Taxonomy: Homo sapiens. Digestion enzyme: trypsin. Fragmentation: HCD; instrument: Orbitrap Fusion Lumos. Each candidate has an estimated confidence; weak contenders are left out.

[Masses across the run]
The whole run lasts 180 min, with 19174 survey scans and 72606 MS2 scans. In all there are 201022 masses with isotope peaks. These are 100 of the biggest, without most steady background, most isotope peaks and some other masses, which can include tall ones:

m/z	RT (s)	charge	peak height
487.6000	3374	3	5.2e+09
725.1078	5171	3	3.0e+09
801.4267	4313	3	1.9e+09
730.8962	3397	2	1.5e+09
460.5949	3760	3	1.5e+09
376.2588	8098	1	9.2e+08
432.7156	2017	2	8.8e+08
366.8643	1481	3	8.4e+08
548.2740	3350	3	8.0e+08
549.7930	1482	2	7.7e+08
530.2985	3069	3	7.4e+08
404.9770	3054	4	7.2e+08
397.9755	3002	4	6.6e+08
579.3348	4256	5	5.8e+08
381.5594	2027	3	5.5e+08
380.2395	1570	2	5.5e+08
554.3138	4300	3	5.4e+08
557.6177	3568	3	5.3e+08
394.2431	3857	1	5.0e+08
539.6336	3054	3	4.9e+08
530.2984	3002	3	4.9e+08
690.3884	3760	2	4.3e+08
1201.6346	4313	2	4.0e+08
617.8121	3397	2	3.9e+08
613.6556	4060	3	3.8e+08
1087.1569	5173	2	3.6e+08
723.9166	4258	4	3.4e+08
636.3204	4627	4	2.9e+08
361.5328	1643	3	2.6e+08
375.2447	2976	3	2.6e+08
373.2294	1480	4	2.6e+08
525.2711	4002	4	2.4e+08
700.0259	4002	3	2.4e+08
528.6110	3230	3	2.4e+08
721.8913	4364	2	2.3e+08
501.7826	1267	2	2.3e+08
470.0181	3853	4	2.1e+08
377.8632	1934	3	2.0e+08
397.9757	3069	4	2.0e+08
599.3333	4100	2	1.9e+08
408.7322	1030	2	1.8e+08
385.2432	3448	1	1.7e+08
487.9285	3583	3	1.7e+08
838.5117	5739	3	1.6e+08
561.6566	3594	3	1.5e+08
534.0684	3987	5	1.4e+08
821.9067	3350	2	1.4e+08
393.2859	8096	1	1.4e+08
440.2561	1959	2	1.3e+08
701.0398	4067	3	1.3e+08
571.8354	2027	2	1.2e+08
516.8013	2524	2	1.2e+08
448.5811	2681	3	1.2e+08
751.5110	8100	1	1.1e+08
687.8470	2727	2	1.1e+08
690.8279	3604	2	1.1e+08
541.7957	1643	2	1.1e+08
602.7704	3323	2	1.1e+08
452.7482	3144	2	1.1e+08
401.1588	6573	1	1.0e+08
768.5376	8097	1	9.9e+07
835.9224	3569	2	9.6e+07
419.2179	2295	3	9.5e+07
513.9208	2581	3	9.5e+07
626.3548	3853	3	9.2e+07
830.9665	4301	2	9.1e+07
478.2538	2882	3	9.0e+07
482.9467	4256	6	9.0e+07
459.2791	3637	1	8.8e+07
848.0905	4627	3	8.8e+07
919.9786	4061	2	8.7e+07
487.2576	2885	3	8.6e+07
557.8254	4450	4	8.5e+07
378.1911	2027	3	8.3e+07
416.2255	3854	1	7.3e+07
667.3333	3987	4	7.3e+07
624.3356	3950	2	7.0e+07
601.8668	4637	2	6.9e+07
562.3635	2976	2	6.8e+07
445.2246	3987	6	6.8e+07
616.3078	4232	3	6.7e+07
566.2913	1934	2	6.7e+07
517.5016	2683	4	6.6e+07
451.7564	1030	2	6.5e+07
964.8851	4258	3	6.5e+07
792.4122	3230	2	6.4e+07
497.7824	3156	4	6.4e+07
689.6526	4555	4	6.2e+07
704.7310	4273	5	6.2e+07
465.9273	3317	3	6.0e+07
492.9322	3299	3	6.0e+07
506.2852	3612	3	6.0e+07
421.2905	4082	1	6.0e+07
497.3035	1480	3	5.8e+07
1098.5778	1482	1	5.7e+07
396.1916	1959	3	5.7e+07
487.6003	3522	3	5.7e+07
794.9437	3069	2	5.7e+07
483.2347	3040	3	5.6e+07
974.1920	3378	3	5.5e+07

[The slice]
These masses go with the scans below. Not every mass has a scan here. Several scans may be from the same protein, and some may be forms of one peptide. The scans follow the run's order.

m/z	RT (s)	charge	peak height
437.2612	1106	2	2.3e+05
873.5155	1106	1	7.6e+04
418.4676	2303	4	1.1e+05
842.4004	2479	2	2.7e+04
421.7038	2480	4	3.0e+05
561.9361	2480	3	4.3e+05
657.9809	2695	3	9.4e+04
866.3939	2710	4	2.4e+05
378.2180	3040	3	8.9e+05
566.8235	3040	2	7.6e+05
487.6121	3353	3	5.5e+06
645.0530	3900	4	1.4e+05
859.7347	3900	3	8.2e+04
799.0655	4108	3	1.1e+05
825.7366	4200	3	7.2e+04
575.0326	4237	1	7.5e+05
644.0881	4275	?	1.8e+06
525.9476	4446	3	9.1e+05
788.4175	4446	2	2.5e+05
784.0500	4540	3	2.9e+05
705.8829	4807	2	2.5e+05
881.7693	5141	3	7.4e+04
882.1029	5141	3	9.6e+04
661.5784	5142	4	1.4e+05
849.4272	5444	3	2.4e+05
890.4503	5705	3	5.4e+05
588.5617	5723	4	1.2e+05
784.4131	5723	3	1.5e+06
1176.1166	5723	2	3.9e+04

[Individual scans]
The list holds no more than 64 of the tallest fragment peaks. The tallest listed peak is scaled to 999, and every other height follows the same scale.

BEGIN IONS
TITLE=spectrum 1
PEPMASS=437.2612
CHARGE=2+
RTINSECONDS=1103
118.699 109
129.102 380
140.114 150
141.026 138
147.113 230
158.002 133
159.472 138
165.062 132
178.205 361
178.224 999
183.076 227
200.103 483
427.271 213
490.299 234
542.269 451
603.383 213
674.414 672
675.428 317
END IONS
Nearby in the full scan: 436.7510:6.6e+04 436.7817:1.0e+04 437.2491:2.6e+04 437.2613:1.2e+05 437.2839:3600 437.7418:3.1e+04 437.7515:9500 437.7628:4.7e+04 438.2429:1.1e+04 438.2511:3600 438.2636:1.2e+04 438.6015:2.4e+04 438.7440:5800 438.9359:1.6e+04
Possible identities:
- AQALK[GG]TK - 0.90
Source protein: Epsin-2 (EPN2, O95208)
Identified fragments:
ion	m/z
y1	147.11
y3	490.30
y4	603.38
y5	674.41
b2	200.10
y1-H2O	129.10
b2-NH3	183.08

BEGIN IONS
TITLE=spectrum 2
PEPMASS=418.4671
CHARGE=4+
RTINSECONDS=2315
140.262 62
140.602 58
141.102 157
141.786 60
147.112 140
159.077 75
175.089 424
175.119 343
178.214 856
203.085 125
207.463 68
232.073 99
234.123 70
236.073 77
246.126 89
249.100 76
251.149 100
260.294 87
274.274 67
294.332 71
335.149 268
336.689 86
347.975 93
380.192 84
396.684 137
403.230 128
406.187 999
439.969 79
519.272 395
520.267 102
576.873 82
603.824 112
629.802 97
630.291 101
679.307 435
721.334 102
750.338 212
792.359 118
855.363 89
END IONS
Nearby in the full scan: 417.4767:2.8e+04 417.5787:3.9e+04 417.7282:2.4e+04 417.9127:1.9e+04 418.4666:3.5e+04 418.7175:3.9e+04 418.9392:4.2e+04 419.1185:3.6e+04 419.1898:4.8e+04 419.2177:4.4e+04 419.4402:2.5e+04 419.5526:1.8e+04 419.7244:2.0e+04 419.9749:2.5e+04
Possible identities: unassigned

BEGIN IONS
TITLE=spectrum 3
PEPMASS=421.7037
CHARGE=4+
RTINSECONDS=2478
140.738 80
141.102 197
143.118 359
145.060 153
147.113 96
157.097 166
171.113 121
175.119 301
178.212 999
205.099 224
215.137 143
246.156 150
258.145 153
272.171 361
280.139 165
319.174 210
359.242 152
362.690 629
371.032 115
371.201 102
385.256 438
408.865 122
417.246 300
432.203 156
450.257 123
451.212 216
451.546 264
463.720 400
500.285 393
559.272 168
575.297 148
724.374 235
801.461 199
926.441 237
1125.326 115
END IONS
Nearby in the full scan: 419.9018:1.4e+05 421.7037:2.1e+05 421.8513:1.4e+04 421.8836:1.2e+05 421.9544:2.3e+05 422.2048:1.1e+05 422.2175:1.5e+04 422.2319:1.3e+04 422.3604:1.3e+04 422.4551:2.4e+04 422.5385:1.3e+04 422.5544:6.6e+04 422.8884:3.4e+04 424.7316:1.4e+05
Possible identities:
- SGLEEK[GG]SDSHDIPR - 0.99
Source protein: Heme A synthase COX15 (COX15, Q7KZN9)
Identified fragments:
ion	m/z
y1	175.12
y2	272.17
y3	385.26
y4	500.29
y5^2	319.17
y6	724.37
y6^2	362.69
y8	926.44
y8^2	463.72
b2	145.06
b3	258.15
GL-CO internal	143.12
GL internal	171.11

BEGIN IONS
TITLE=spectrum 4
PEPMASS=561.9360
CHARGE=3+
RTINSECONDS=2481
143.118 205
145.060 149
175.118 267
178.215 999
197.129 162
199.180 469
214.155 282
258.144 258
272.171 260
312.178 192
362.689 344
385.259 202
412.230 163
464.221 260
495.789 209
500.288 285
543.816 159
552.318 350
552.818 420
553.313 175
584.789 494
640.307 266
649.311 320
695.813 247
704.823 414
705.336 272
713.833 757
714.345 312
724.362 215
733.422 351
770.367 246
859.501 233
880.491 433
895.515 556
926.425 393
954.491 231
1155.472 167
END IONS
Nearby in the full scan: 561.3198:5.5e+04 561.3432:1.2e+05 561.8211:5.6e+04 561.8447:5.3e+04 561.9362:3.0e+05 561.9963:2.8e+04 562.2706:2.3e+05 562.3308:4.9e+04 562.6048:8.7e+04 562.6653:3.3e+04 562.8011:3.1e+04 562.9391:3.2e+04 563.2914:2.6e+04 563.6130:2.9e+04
Same neutral mass as scan 3, at another charge and at about the same time. Recurring here: that scan's b3, y1, y2, y3, y4, y6, y6^2 and y8.
Possible identities:
- SGLEEK[GG]SDSHDIPR - 0.99
Source protein: Heme A synthase COX15 (COX15, Q7KZN9)
Identified fragments:
ion	m/z
y1	175.12
y2	272.17
y3	385.26
y4	500.29
y6	724.36
y6^2	362.69
y8	926.43
y9^2	584.79
y10^2	649.31
y11^2	713.83
y12^2	770.37
b2	145.06
b3	258.14
y10-H2O^2	640.31
y11-H2O^2	704.82

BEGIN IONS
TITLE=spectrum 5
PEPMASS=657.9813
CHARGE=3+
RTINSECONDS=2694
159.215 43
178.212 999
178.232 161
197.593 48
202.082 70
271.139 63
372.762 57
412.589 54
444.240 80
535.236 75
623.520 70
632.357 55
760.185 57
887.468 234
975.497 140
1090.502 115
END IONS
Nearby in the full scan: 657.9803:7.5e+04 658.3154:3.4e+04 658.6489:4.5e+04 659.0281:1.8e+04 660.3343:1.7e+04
Possible identities:
- NSDPWAASQQPASSAGK[GG]R - 0.60
Source protein: Epsin-2 (EPN2, O95208), if the peptide is right
Identified fragments:
ion	m/z
y5	632.36
y8	887.47
y8^2	444.24
b2	202.08

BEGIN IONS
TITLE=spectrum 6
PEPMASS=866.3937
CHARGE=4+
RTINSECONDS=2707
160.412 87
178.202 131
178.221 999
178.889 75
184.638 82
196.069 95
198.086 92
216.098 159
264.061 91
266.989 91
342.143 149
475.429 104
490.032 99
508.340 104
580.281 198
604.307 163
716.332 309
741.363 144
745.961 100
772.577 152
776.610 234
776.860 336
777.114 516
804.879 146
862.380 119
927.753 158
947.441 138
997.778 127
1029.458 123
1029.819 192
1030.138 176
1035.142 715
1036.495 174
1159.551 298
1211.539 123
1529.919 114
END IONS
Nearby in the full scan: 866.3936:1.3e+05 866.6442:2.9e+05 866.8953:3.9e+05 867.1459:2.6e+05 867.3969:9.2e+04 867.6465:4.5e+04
Possible identities:
- GSSQPNLSTSHSEQEYGK[GG]AGGSPASYHGSTSPR - 0.60
Source protein: a variant or close relative of Epsin-2 (EPN2, O95208), if the peptide is right
Identified fragments:
ion	m/z
y6	604.31
y7	741.36
y11	1159.55
y11^2	580.28
y15^2	716.33
y18^2	947.44
y29^3	1035.14
b4-H2O	342.14

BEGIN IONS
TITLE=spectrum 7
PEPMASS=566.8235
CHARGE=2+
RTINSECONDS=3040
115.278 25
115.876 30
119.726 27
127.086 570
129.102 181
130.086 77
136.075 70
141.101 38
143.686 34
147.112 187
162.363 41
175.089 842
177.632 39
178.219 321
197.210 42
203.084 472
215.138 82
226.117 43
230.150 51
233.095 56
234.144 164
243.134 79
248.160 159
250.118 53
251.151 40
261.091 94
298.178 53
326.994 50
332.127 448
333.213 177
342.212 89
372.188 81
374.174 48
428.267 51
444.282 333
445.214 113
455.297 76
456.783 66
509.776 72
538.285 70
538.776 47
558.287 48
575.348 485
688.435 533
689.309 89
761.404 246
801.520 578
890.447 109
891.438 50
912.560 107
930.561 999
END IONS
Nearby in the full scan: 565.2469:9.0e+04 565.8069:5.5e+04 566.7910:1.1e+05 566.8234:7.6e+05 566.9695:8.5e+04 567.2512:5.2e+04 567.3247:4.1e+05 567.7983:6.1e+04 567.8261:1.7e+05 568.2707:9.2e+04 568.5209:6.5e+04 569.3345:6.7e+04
Possible identities:
- AMELLK[GG]VSK - 0.99
Source protein: Large ribosomal subunit protein eL36 (RPL36, Q9Y3U8)
Identified fragments:
ion	m/z
y1	147.11
y2	234.14
y3	333.21
y4	575.35
y5	688.44
y6	801.52
y7	930.56
b2	203.08
b3	332.13
b4	445.21
y1-H2O	129.10
y1-NH3	130.09
y7-H2O	912.56
y7-H2O^2	456.78
a2	175.09
EL-CO internal	215.14
ME-CO internal	233.10
EL internal	243.13
ME internal	261.09
K[GG]V internal	342.21
MEL internal	374.17
LK[GG]V internal	455.30

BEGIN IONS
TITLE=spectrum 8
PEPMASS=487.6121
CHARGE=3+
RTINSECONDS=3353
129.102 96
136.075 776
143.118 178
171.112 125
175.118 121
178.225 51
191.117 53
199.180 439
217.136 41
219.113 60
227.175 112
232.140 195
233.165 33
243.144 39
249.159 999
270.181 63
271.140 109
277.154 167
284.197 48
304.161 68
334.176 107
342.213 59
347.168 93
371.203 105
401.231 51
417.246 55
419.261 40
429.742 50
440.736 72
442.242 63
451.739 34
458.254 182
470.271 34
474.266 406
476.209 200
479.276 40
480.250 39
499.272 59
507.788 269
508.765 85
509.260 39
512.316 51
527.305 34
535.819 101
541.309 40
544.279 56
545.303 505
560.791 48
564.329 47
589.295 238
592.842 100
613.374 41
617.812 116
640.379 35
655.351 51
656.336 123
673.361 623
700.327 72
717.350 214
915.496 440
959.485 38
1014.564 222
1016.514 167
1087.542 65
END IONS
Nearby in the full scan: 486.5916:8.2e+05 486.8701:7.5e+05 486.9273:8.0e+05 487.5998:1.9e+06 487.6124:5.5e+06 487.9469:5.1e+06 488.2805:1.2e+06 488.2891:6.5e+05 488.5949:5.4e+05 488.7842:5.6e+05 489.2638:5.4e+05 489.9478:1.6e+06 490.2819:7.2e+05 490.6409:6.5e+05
Possible identities:
- YIGIVK[GG]QAGLER - 0.99
Source protein: Heterogeneous nuclear ribonucleoprotein F (HNRNPF, P52597)
Identified fragments:
ion	m/z
y1	175.12
y2	304.16
y3	417.25
y4	474.27
y5	545.30
y6	673.36
y7	915.50
y7^2	458.25
y8	1014.56
y8^2	507.79
y9^2	564.33
y10^2	592.84
b2	277.15
b3	334.18
y6-H2O	655.35
y6-NH3	656.34
y8-NH3^2	499.27
y11-H2O^2	640.38
a2	249.16
IG-CO internal	143.12
IG internal	171.11
GIV internal	270.18
IGI internal	284.20
VK[GG] internal	342.21
K[GG]Q internal	371.20
K[GG]QA internal	442.24
VK[GG]Q internal	470.27
GIVK[GG] internal	512.32
VK[GG]QA internal	541.31
Y immonium	136.08

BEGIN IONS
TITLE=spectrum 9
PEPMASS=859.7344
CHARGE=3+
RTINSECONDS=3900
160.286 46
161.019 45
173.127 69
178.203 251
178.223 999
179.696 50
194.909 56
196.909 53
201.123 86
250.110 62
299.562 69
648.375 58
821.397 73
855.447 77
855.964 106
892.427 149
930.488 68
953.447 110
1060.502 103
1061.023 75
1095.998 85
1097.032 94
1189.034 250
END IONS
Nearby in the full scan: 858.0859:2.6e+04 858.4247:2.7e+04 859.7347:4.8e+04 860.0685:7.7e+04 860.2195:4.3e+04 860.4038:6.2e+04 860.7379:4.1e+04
Possible identities:
- VTGEADVEFATHEEAVAAMSK[GG]DR - 0.90
Source protein: Heterogeneous nuclear ribonucleoprotein F (HNRNPF, P52597)
Identified fragments:
ion	m/z
y6	821.40
y7	892.43
y16^2	953.45
y18^2	1060.50
y19^2	1096.00
y21^2	1189.03
b2	201.12
a2	173.13

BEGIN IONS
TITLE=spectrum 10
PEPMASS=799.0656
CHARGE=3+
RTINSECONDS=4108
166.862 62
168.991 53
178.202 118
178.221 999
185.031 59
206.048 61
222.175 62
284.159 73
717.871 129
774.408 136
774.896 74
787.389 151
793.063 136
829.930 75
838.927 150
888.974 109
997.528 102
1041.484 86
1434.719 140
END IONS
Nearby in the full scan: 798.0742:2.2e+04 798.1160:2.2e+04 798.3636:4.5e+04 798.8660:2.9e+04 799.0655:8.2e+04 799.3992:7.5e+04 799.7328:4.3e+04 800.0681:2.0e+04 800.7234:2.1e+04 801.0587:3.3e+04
Possible identities:
- QSGEAFVELGSEDDVKMALK[GG]K - 0.25
- QSGEAFVELGSEDDVK[GG]MALKK - 0.20
- QSGEAFVELGSEDDVKMALKK[GG] - 0.15
Source protein: Heterogeneous nuclear ribonucleoprotein F (HNRNPF, P52597), if the peptide is right
Identified fragments, taking the likeliest candidate:
ion	m/z
y12	1434.72
y12^2	717.87
y13^2	774.41
y14^2	838.93
y17^2	997.53
y14-H2O^2	829.93
parent-H2O^3	793.06

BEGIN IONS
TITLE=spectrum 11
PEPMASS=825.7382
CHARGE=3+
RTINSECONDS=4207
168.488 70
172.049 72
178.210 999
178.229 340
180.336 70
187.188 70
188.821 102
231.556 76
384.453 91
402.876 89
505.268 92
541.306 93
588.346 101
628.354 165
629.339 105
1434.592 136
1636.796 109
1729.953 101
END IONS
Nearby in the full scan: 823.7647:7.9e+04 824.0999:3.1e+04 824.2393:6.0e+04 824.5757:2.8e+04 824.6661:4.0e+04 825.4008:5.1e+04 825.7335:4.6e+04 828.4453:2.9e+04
Possible identities: unassigned

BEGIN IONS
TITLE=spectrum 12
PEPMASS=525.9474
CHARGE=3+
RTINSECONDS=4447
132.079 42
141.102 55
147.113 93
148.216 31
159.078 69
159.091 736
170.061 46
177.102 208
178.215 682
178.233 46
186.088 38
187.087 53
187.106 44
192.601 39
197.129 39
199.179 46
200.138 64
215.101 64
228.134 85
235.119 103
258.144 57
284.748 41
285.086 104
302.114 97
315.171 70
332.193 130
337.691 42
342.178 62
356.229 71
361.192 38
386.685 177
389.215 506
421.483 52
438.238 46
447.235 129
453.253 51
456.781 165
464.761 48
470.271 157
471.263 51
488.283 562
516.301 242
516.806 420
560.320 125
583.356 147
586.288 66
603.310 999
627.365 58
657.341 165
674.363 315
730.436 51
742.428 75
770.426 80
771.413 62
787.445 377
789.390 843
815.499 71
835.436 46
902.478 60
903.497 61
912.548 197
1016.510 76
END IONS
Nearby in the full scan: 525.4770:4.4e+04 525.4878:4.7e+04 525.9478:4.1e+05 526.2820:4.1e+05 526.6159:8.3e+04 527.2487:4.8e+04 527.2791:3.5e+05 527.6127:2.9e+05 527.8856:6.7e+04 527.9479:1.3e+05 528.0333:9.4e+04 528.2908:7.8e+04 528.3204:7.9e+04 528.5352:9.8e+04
Possible identities:
- GFK[GG]LNIWDVGGQK - 0.99
Source protein: ADP-ribosylation factor-like protein 2 (ARL2, P36404)
Identified fragments:
ion	m/z
y1	147.11
y3	332.19
y4	389.22
y5	488.28
y6	603.31
y7	789.39
y8	902.48
y9	1016.51
b3	447.24
b4	560.32
b5	674.36
b6	787.45
y2-NH3	258.14
y6-NH3	586.29
y7-NH3^2	386.69
b2-H2O	187.09
b5-NH3	657.34
b6-NH3	770.43
a2	177.10
GQ internal	186.09
DV-CO internal	187.11
LN-CO internal	200.14
DV internal	215.10
LN internal	228.13
WD internal	302.11
VGGQ internal	342.18
K[GG]L internal	356.23
K[GG]LN internal	470.27
K[GG]LNI internal	583.36
W immonium	159.09

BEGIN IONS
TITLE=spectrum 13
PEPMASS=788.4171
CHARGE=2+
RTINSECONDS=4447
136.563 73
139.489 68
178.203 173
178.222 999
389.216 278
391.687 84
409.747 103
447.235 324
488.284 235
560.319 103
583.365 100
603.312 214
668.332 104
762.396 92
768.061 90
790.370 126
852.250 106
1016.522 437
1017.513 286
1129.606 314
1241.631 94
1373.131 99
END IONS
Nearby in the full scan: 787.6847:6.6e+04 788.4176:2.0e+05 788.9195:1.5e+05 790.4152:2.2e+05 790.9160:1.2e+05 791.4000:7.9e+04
Same neutral mass as scan 12, at another charge and at about the same time. The peaks in common include that scan's b3, b4, y4, y5, y6 and y9.
Possible identities:
- GFK[GG]LNIWDVGGQK - 0.90
Source protein: ADP-ribosylation factor-like protein 2 (ARL2, P36404)
Identified fragments:
ion	m/z
y4	389.22
y5	488.28
y6	603.31
y9	1016.52
y10	1129.61
b3	447.24
b4	560.32

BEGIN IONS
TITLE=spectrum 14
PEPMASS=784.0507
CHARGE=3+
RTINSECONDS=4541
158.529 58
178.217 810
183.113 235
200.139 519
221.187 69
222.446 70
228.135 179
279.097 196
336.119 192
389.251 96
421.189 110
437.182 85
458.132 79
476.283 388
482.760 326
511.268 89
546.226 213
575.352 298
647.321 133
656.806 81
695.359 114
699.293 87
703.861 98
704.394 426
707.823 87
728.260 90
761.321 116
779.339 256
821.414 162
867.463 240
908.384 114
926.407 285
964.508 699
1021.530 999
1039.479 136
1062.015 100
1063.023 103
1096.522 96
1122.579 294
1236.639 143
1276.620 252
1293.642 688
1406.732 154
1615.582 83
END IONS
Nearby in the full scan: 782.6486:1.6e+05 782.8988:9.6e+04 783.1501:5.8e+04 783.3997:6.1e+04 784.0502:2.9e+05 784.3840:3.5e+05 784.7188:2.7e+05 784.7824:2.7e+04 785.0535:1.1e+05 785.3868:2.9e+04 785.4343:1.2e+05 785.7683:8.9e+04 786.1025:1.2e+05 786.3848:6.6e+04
Possible identities:
- QVYDGFSFIGNTGPYEVSK[GG]K - 0.99
Source protein: Translin-associated protein X (TSNAX, Q99598)
Identified fragments:
ion	m/z
y2	389.25
y3	476.28
y4	575.35
y5	704.39
y6	867.46
y7	964.51
y7^2	482.76
y8	1021.53
y8^2	511.27
y9	1122.58
y10	1236.64
y11	1293.64
y11^2	647.32
y12	1406.73
y12^2	703.86
y18^2	1062.02
b2	228.14
y11-NH3	1276.62
y12-NH3^2	695.36
b5-NH3	546.23
b7-H2O	779.34
b8-H2O	926.41
b9-H2O	1039.48
b10-H2O	1096.52
a2	200.14
YD internal	279.10
YDG internal	336.12

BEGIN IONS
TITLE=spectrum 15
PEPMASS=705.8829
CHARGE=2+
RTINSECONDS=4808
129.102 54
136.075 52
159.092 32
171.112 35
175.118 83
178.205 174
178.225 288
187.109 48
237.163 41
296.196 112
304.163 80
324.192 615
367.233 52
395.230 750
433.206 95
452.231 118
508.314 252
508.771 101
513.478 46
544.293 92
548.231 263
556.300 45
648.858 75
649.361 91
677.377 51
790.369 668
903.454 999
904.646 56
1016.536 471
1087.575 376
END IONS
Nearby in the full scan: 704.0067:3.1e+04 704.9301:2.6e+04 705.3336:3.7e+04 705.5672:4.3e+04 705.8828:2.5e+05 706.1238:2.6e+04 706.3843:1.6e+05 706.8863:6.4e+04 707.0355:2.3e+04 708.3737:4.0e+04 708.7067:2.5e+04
Possible identities:
- [Gln->pyro-Glu]-QLVALLK[GG]DEER - 0.99
Source protein: Epsin-2 (EPN2, O95208)
Identified fragments:
ion	m/z
y1	175.12
y2	304.16
y3	433.21
y4	548.23
y5	790.37
y6	903.45
y6^2	452.23
y7	1016.54
y7^2	508.77
y8	1087.58
y8^2	544.29
b3	324.19
b4	395.23
b5	508.31
a3	296.20
a4	367.23
VA internal	171.11

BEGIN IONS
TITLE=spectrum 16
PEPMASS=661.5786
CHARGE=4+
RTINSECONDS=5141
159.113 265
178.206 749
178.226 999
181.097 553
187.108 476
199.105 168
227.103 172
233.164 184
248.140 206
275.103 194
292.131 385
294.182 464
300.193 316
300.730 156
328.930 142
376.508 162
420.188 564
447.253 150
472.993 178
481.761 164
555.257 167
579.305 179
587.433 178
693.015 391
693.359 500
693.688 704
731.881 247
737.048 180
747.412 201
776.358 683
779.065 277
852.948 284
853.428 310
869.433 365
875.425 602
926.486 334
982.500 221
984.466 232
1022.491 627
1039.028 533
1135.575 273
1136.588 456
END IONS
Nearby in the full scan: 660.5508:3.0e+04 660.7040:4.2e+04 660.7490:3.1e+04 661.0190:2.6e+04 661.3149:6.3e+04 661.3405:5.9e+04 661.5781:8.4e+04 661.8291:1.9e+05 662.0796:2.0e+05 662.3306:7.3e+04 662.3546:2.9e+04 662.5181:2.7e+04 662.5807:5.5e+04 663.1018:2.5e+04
Possible identities:
- YQQFPEFK[GG]ILNHDMTLTEFK - 0.90
Source protein: Heme A synthase COX15 (COX15, Q7KZN9)
Identified fragments:
ion	m/z
y2	294.18
y7	869.43
y8	984.47
y16^2	1039.03
y16^3	693.02
b2	292.13
b3	420.19
b2-NH3	275.10

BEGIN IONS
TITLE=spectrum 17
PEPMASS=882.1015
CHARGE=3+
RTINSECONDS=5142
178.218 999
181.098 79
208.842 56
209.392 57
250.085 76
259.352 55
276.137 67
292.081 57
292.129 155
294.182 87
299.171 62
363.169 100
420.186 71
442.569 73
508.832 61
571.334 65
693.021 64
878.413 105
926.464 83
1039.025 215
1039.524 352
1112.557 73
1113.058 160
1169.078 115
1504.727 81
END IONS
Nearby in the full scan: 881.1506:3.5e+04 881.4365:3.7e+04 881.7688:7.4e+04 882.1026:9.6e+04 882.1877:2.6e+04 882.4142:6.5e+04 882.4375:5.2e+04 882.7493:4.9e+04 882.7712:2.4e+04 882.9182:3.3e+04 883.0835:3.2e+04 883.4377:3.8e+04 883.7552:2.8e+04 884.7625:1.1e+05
Possible identities:
- YQQFPEFK[GG]ILNHDMTLTEFK with an M+1 precursor - 0.50
- YQQFPEFK[GG]ILN[Deamidated]HDMTLTEFK - 0.05
Source protein: Heme A synthase COX15 (COX15, Q7KZN9), if the peptide is right
Identified fragments, taking the likeliest candidate:
ion	m/z
y2	294.18
y16^2	1039.03
y17^2	1112.56
b2	292.13
b3	420.19
y16^2+i	1039.52
y17^2+i	1113.06

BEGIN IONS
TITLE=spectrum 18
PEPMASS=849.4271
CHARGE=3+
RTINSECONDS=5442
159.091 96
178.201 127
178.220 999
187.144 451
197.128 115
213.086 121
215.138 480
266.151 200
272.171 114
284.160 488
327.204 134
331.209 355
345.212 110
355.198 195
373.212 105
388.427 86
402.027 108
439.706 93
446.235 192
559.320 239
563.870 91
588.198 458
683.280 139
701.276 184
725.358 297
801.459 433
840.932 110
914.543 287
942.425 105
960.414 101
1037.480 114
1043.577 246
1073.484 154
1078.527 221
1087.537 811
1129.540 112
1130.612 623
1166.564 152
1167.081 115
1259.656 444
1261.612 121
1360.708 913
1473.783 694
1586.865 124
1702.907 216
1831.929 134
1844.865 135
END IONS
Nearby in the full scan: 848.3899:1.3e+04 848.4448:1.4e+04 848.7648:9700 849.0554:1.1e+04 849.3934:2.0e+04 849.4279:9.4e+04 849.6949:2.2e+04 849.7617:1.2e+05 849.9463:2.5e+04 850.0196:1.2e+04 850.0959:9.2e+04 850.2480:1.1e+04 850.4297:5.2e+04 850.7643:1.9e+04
Possible identities:
- ITSAPDMEDILTESEIK[GG]LDGVR - 0.99
Source protein: Translin-associated protein X (TSNAX, Q99598)
Identified fragments:
ion	m/z
y3	331.21
y4	446.24
y5	559.32
y6	801.46
y7	914.54
y8	1043.58
y9	1130.61
y10	1259.66
y11	1360.71
y12	1473.78
y13	1586.87
y18^2	1087.54
y20^2	1166.56
b2	215.14
b4	373.21
b9	960.41
b10	1073.48
y18-H2O^2	1078.53
b2-H2O	197.13
b3-H2O	284.16
b4-H2O	355.20
a2	187.14
a4	345.21
PD internal	213.09
PDMED internal	588.20

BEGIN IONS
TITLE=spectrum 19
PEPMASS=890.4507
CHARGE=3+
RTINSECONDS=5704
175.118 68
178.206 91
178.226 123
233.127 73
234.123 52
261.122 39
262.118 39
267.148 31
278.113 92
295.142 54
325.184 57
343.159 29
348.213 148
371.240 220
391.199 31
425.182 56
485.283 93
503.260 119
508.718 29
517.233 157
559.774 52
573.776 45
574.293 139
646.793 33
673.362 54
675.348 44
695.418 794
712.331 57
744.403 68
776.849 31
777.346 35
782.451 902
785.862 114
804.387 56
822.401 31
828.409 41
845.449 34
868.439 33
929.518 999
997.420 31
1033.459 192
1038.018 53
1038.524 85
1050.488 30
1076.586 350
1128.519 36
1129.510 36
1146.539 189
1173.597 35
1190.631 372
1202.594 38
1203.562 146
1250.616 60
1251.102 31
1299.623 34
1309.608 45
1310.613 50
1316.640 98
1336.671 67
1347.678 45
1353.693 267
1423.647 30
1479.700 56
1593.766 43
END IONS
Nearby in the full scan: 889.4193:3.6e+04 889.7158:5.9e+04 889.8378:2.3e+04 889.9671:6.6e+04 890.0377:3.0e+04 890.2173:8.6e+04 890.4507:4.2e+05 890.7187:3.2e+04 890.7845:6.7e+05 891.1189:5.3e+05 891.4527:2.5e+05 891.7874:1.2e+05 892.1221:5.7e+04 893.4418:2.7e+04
Possible identities:
- GLPYK[GG]ATENDIYNFFSPLNPVR - 0.99
Source protein: Heterogeneous nuclear ribonucleoprotein F (HNRNPF, P52597)
Identified fragments:
ion	m/z
y1	175.12
y3	371.24
y4	485.28
y6	695.42
y6^2	348.21
y7	782.45
y8	929.52
y9	1076.59
y10	1190.63
y11	1353.69
b5	673.36
b6	744.40
b7	845.45
b10	1203.56
b11	1316.64
b12	1479.70
y10-NH3	1173.60
y11-NH3	1336.67
b11-NH3	1299.62
PY-CO internal	233.13
NF-CO internal	234.12
PY internal	261.12
NF internal	262.12
FF-CO internal	267.15
YN internal	278.11
FF internal	295.14
PLN internal	325.18
NDI internal	343.16
IYN internal	391.20
YNF internal	425.18
PYK[GG] internal	503.26
PYK[GG]A internal	574.29
PYK[GG]AT internal	675.35
PYK[GG]ATE internal	804.39

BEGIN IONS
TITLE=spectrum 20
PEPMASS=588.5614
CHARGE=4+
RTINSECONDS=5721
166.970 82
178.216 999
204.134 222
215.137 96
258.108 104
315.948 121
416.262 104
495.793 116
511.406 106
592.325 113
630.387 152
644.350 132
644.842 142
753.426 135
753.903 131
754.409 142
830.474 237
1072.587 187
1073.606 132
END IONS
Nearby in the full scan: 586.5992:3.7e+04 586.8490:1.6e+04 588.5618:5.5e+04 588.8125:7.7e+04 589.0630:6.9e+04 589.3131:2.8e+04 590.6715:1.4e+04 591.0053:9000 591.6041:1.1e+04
Possible identities:
- ITGEAFVQFASQELAEK[GG]ALGK - 0.90
Source protein: Heterogeneous nuclear ribonucleoprotein F (HNRNPF, P52597)
Identified fragments:
ion	m/z
y2	204.13
y5	630.39
y7	830.47
y9	1072.59
y11^2	644.35
b2	215.14
y10-NH3^2	592.33
GEA internal	258.11

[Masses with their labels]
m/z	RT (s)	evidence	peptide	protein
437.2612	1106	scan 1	AQALK[GG]TK	EPN2
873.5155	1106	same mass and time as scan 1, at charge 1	AQALK[GG]TK	EPN2
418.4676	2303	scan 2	unknown	-
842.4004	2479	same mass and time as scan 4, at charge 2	SGLEEK[GG]SDSHDIPR	COX15
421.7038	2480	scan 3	SGLEEK[GG]SDSHDIPR	COX15
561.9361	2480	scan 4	SGLEEK[GG]SDSHDIPR	COX15
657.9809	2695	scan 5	NSDPWAASQQPASSAGK[GG]R (uncertain)	EPN2, if the peptide is right
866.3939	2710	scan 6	GSSQPNLSTSHSEQEYGK[GG]AGGSPASYHGSTSPR (uncertain)	a variant or close relative of EPN2, if the peptide is right
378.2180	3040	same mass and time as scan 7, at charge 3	AMELLK[GG]VSK	RPL36
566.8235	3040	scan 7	AMELLK[GG]VSK	RPL36
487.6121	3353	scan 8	YIGIVK[GG]QAGLER	HNRNPF
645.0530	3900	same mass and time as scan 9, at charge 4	VTGEADVEFATHEEAVAAMSK[GG]DR	HNRNPF
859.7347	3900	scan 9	VTGEADVEFATHEEAVAAMSK[GG]DR	HNRNPF
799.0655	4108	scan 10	QSGEAFVELGSEDDVKMALK[GG]K (only a guess)	HNRNPF, if the peptide is right
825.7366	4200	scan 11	unknown	-
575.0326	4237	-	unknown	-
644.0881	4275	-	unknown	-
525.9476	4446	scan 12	GFK[GG]LNIWDVGGQK	ARL2
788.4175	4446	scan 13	GFK[GG]LNIWDVGGQK	ARL2
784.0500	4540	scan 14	QVYDGFSFIGNTGPYEVSK[GG]K	TSNAX
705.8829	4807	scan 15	[Gln->pyro-Glu]-QLVALLK[GG]DEER	EPN2
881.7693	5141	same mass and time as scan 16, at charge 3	YQQFPEFK[GG]ILNHDMTLTEFK	COX15
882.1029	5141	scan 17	YQQFPEFK[GG]ILNHDMTLTEFK with an M+1 precursor (uncertain)	COX15, if the peptide is right
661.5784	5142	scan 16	YQQFPEFK[GG]ILNHDMTLTEFK	COX15
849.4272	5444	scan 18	ITSAPDMEDILTESEIK[GG]LDGVR	TSNAX
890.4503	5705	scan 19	GLPYK[GG]ATENDIYNFFSPLNPVR	HNRNPF
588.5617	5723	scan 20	ITGEAFVQFASQELAEK[GG]ALGK	HNRNPF
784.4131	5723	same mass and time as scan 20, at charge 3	ITGEAFVQFASQELAEK[GG]ALGK	HNRNPF
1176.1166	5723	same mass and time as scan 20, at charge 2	ITGEAFVQFASQELAEK[GG]ALGK	HNRNPF

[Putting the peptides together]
- Scans 1 and 15: 2 peptides of Epsin-2 (EPN2, O95208). These scans cover residues 129-139 and 145-151 of its 641 residues. Scans 5 and 6 may belong here too.
- Scans 3, 4 and 16: 2 peptides of Heme A synthase COX15 (COX15, Q7KZN9). These scans cover residues 124-143 and 204-217 of its 410 residues. Scan 17 may belong here too.
- Scans 8, 9, 19 and 20: 4 peptides of Heterogeneous nuclear ribonucleoprotein F (HNRNPF, P52597). These scans cover residues 151-171, 219-230, 295-316 and 327-349 of its 415 residues. Scan 10 may belong here too.
- Scans 14 and 18: 2 peptides of Translin-associated protein X (TSNAX, Q99598). These scans cover residues 77-98 and 223-242 of its 290 residues.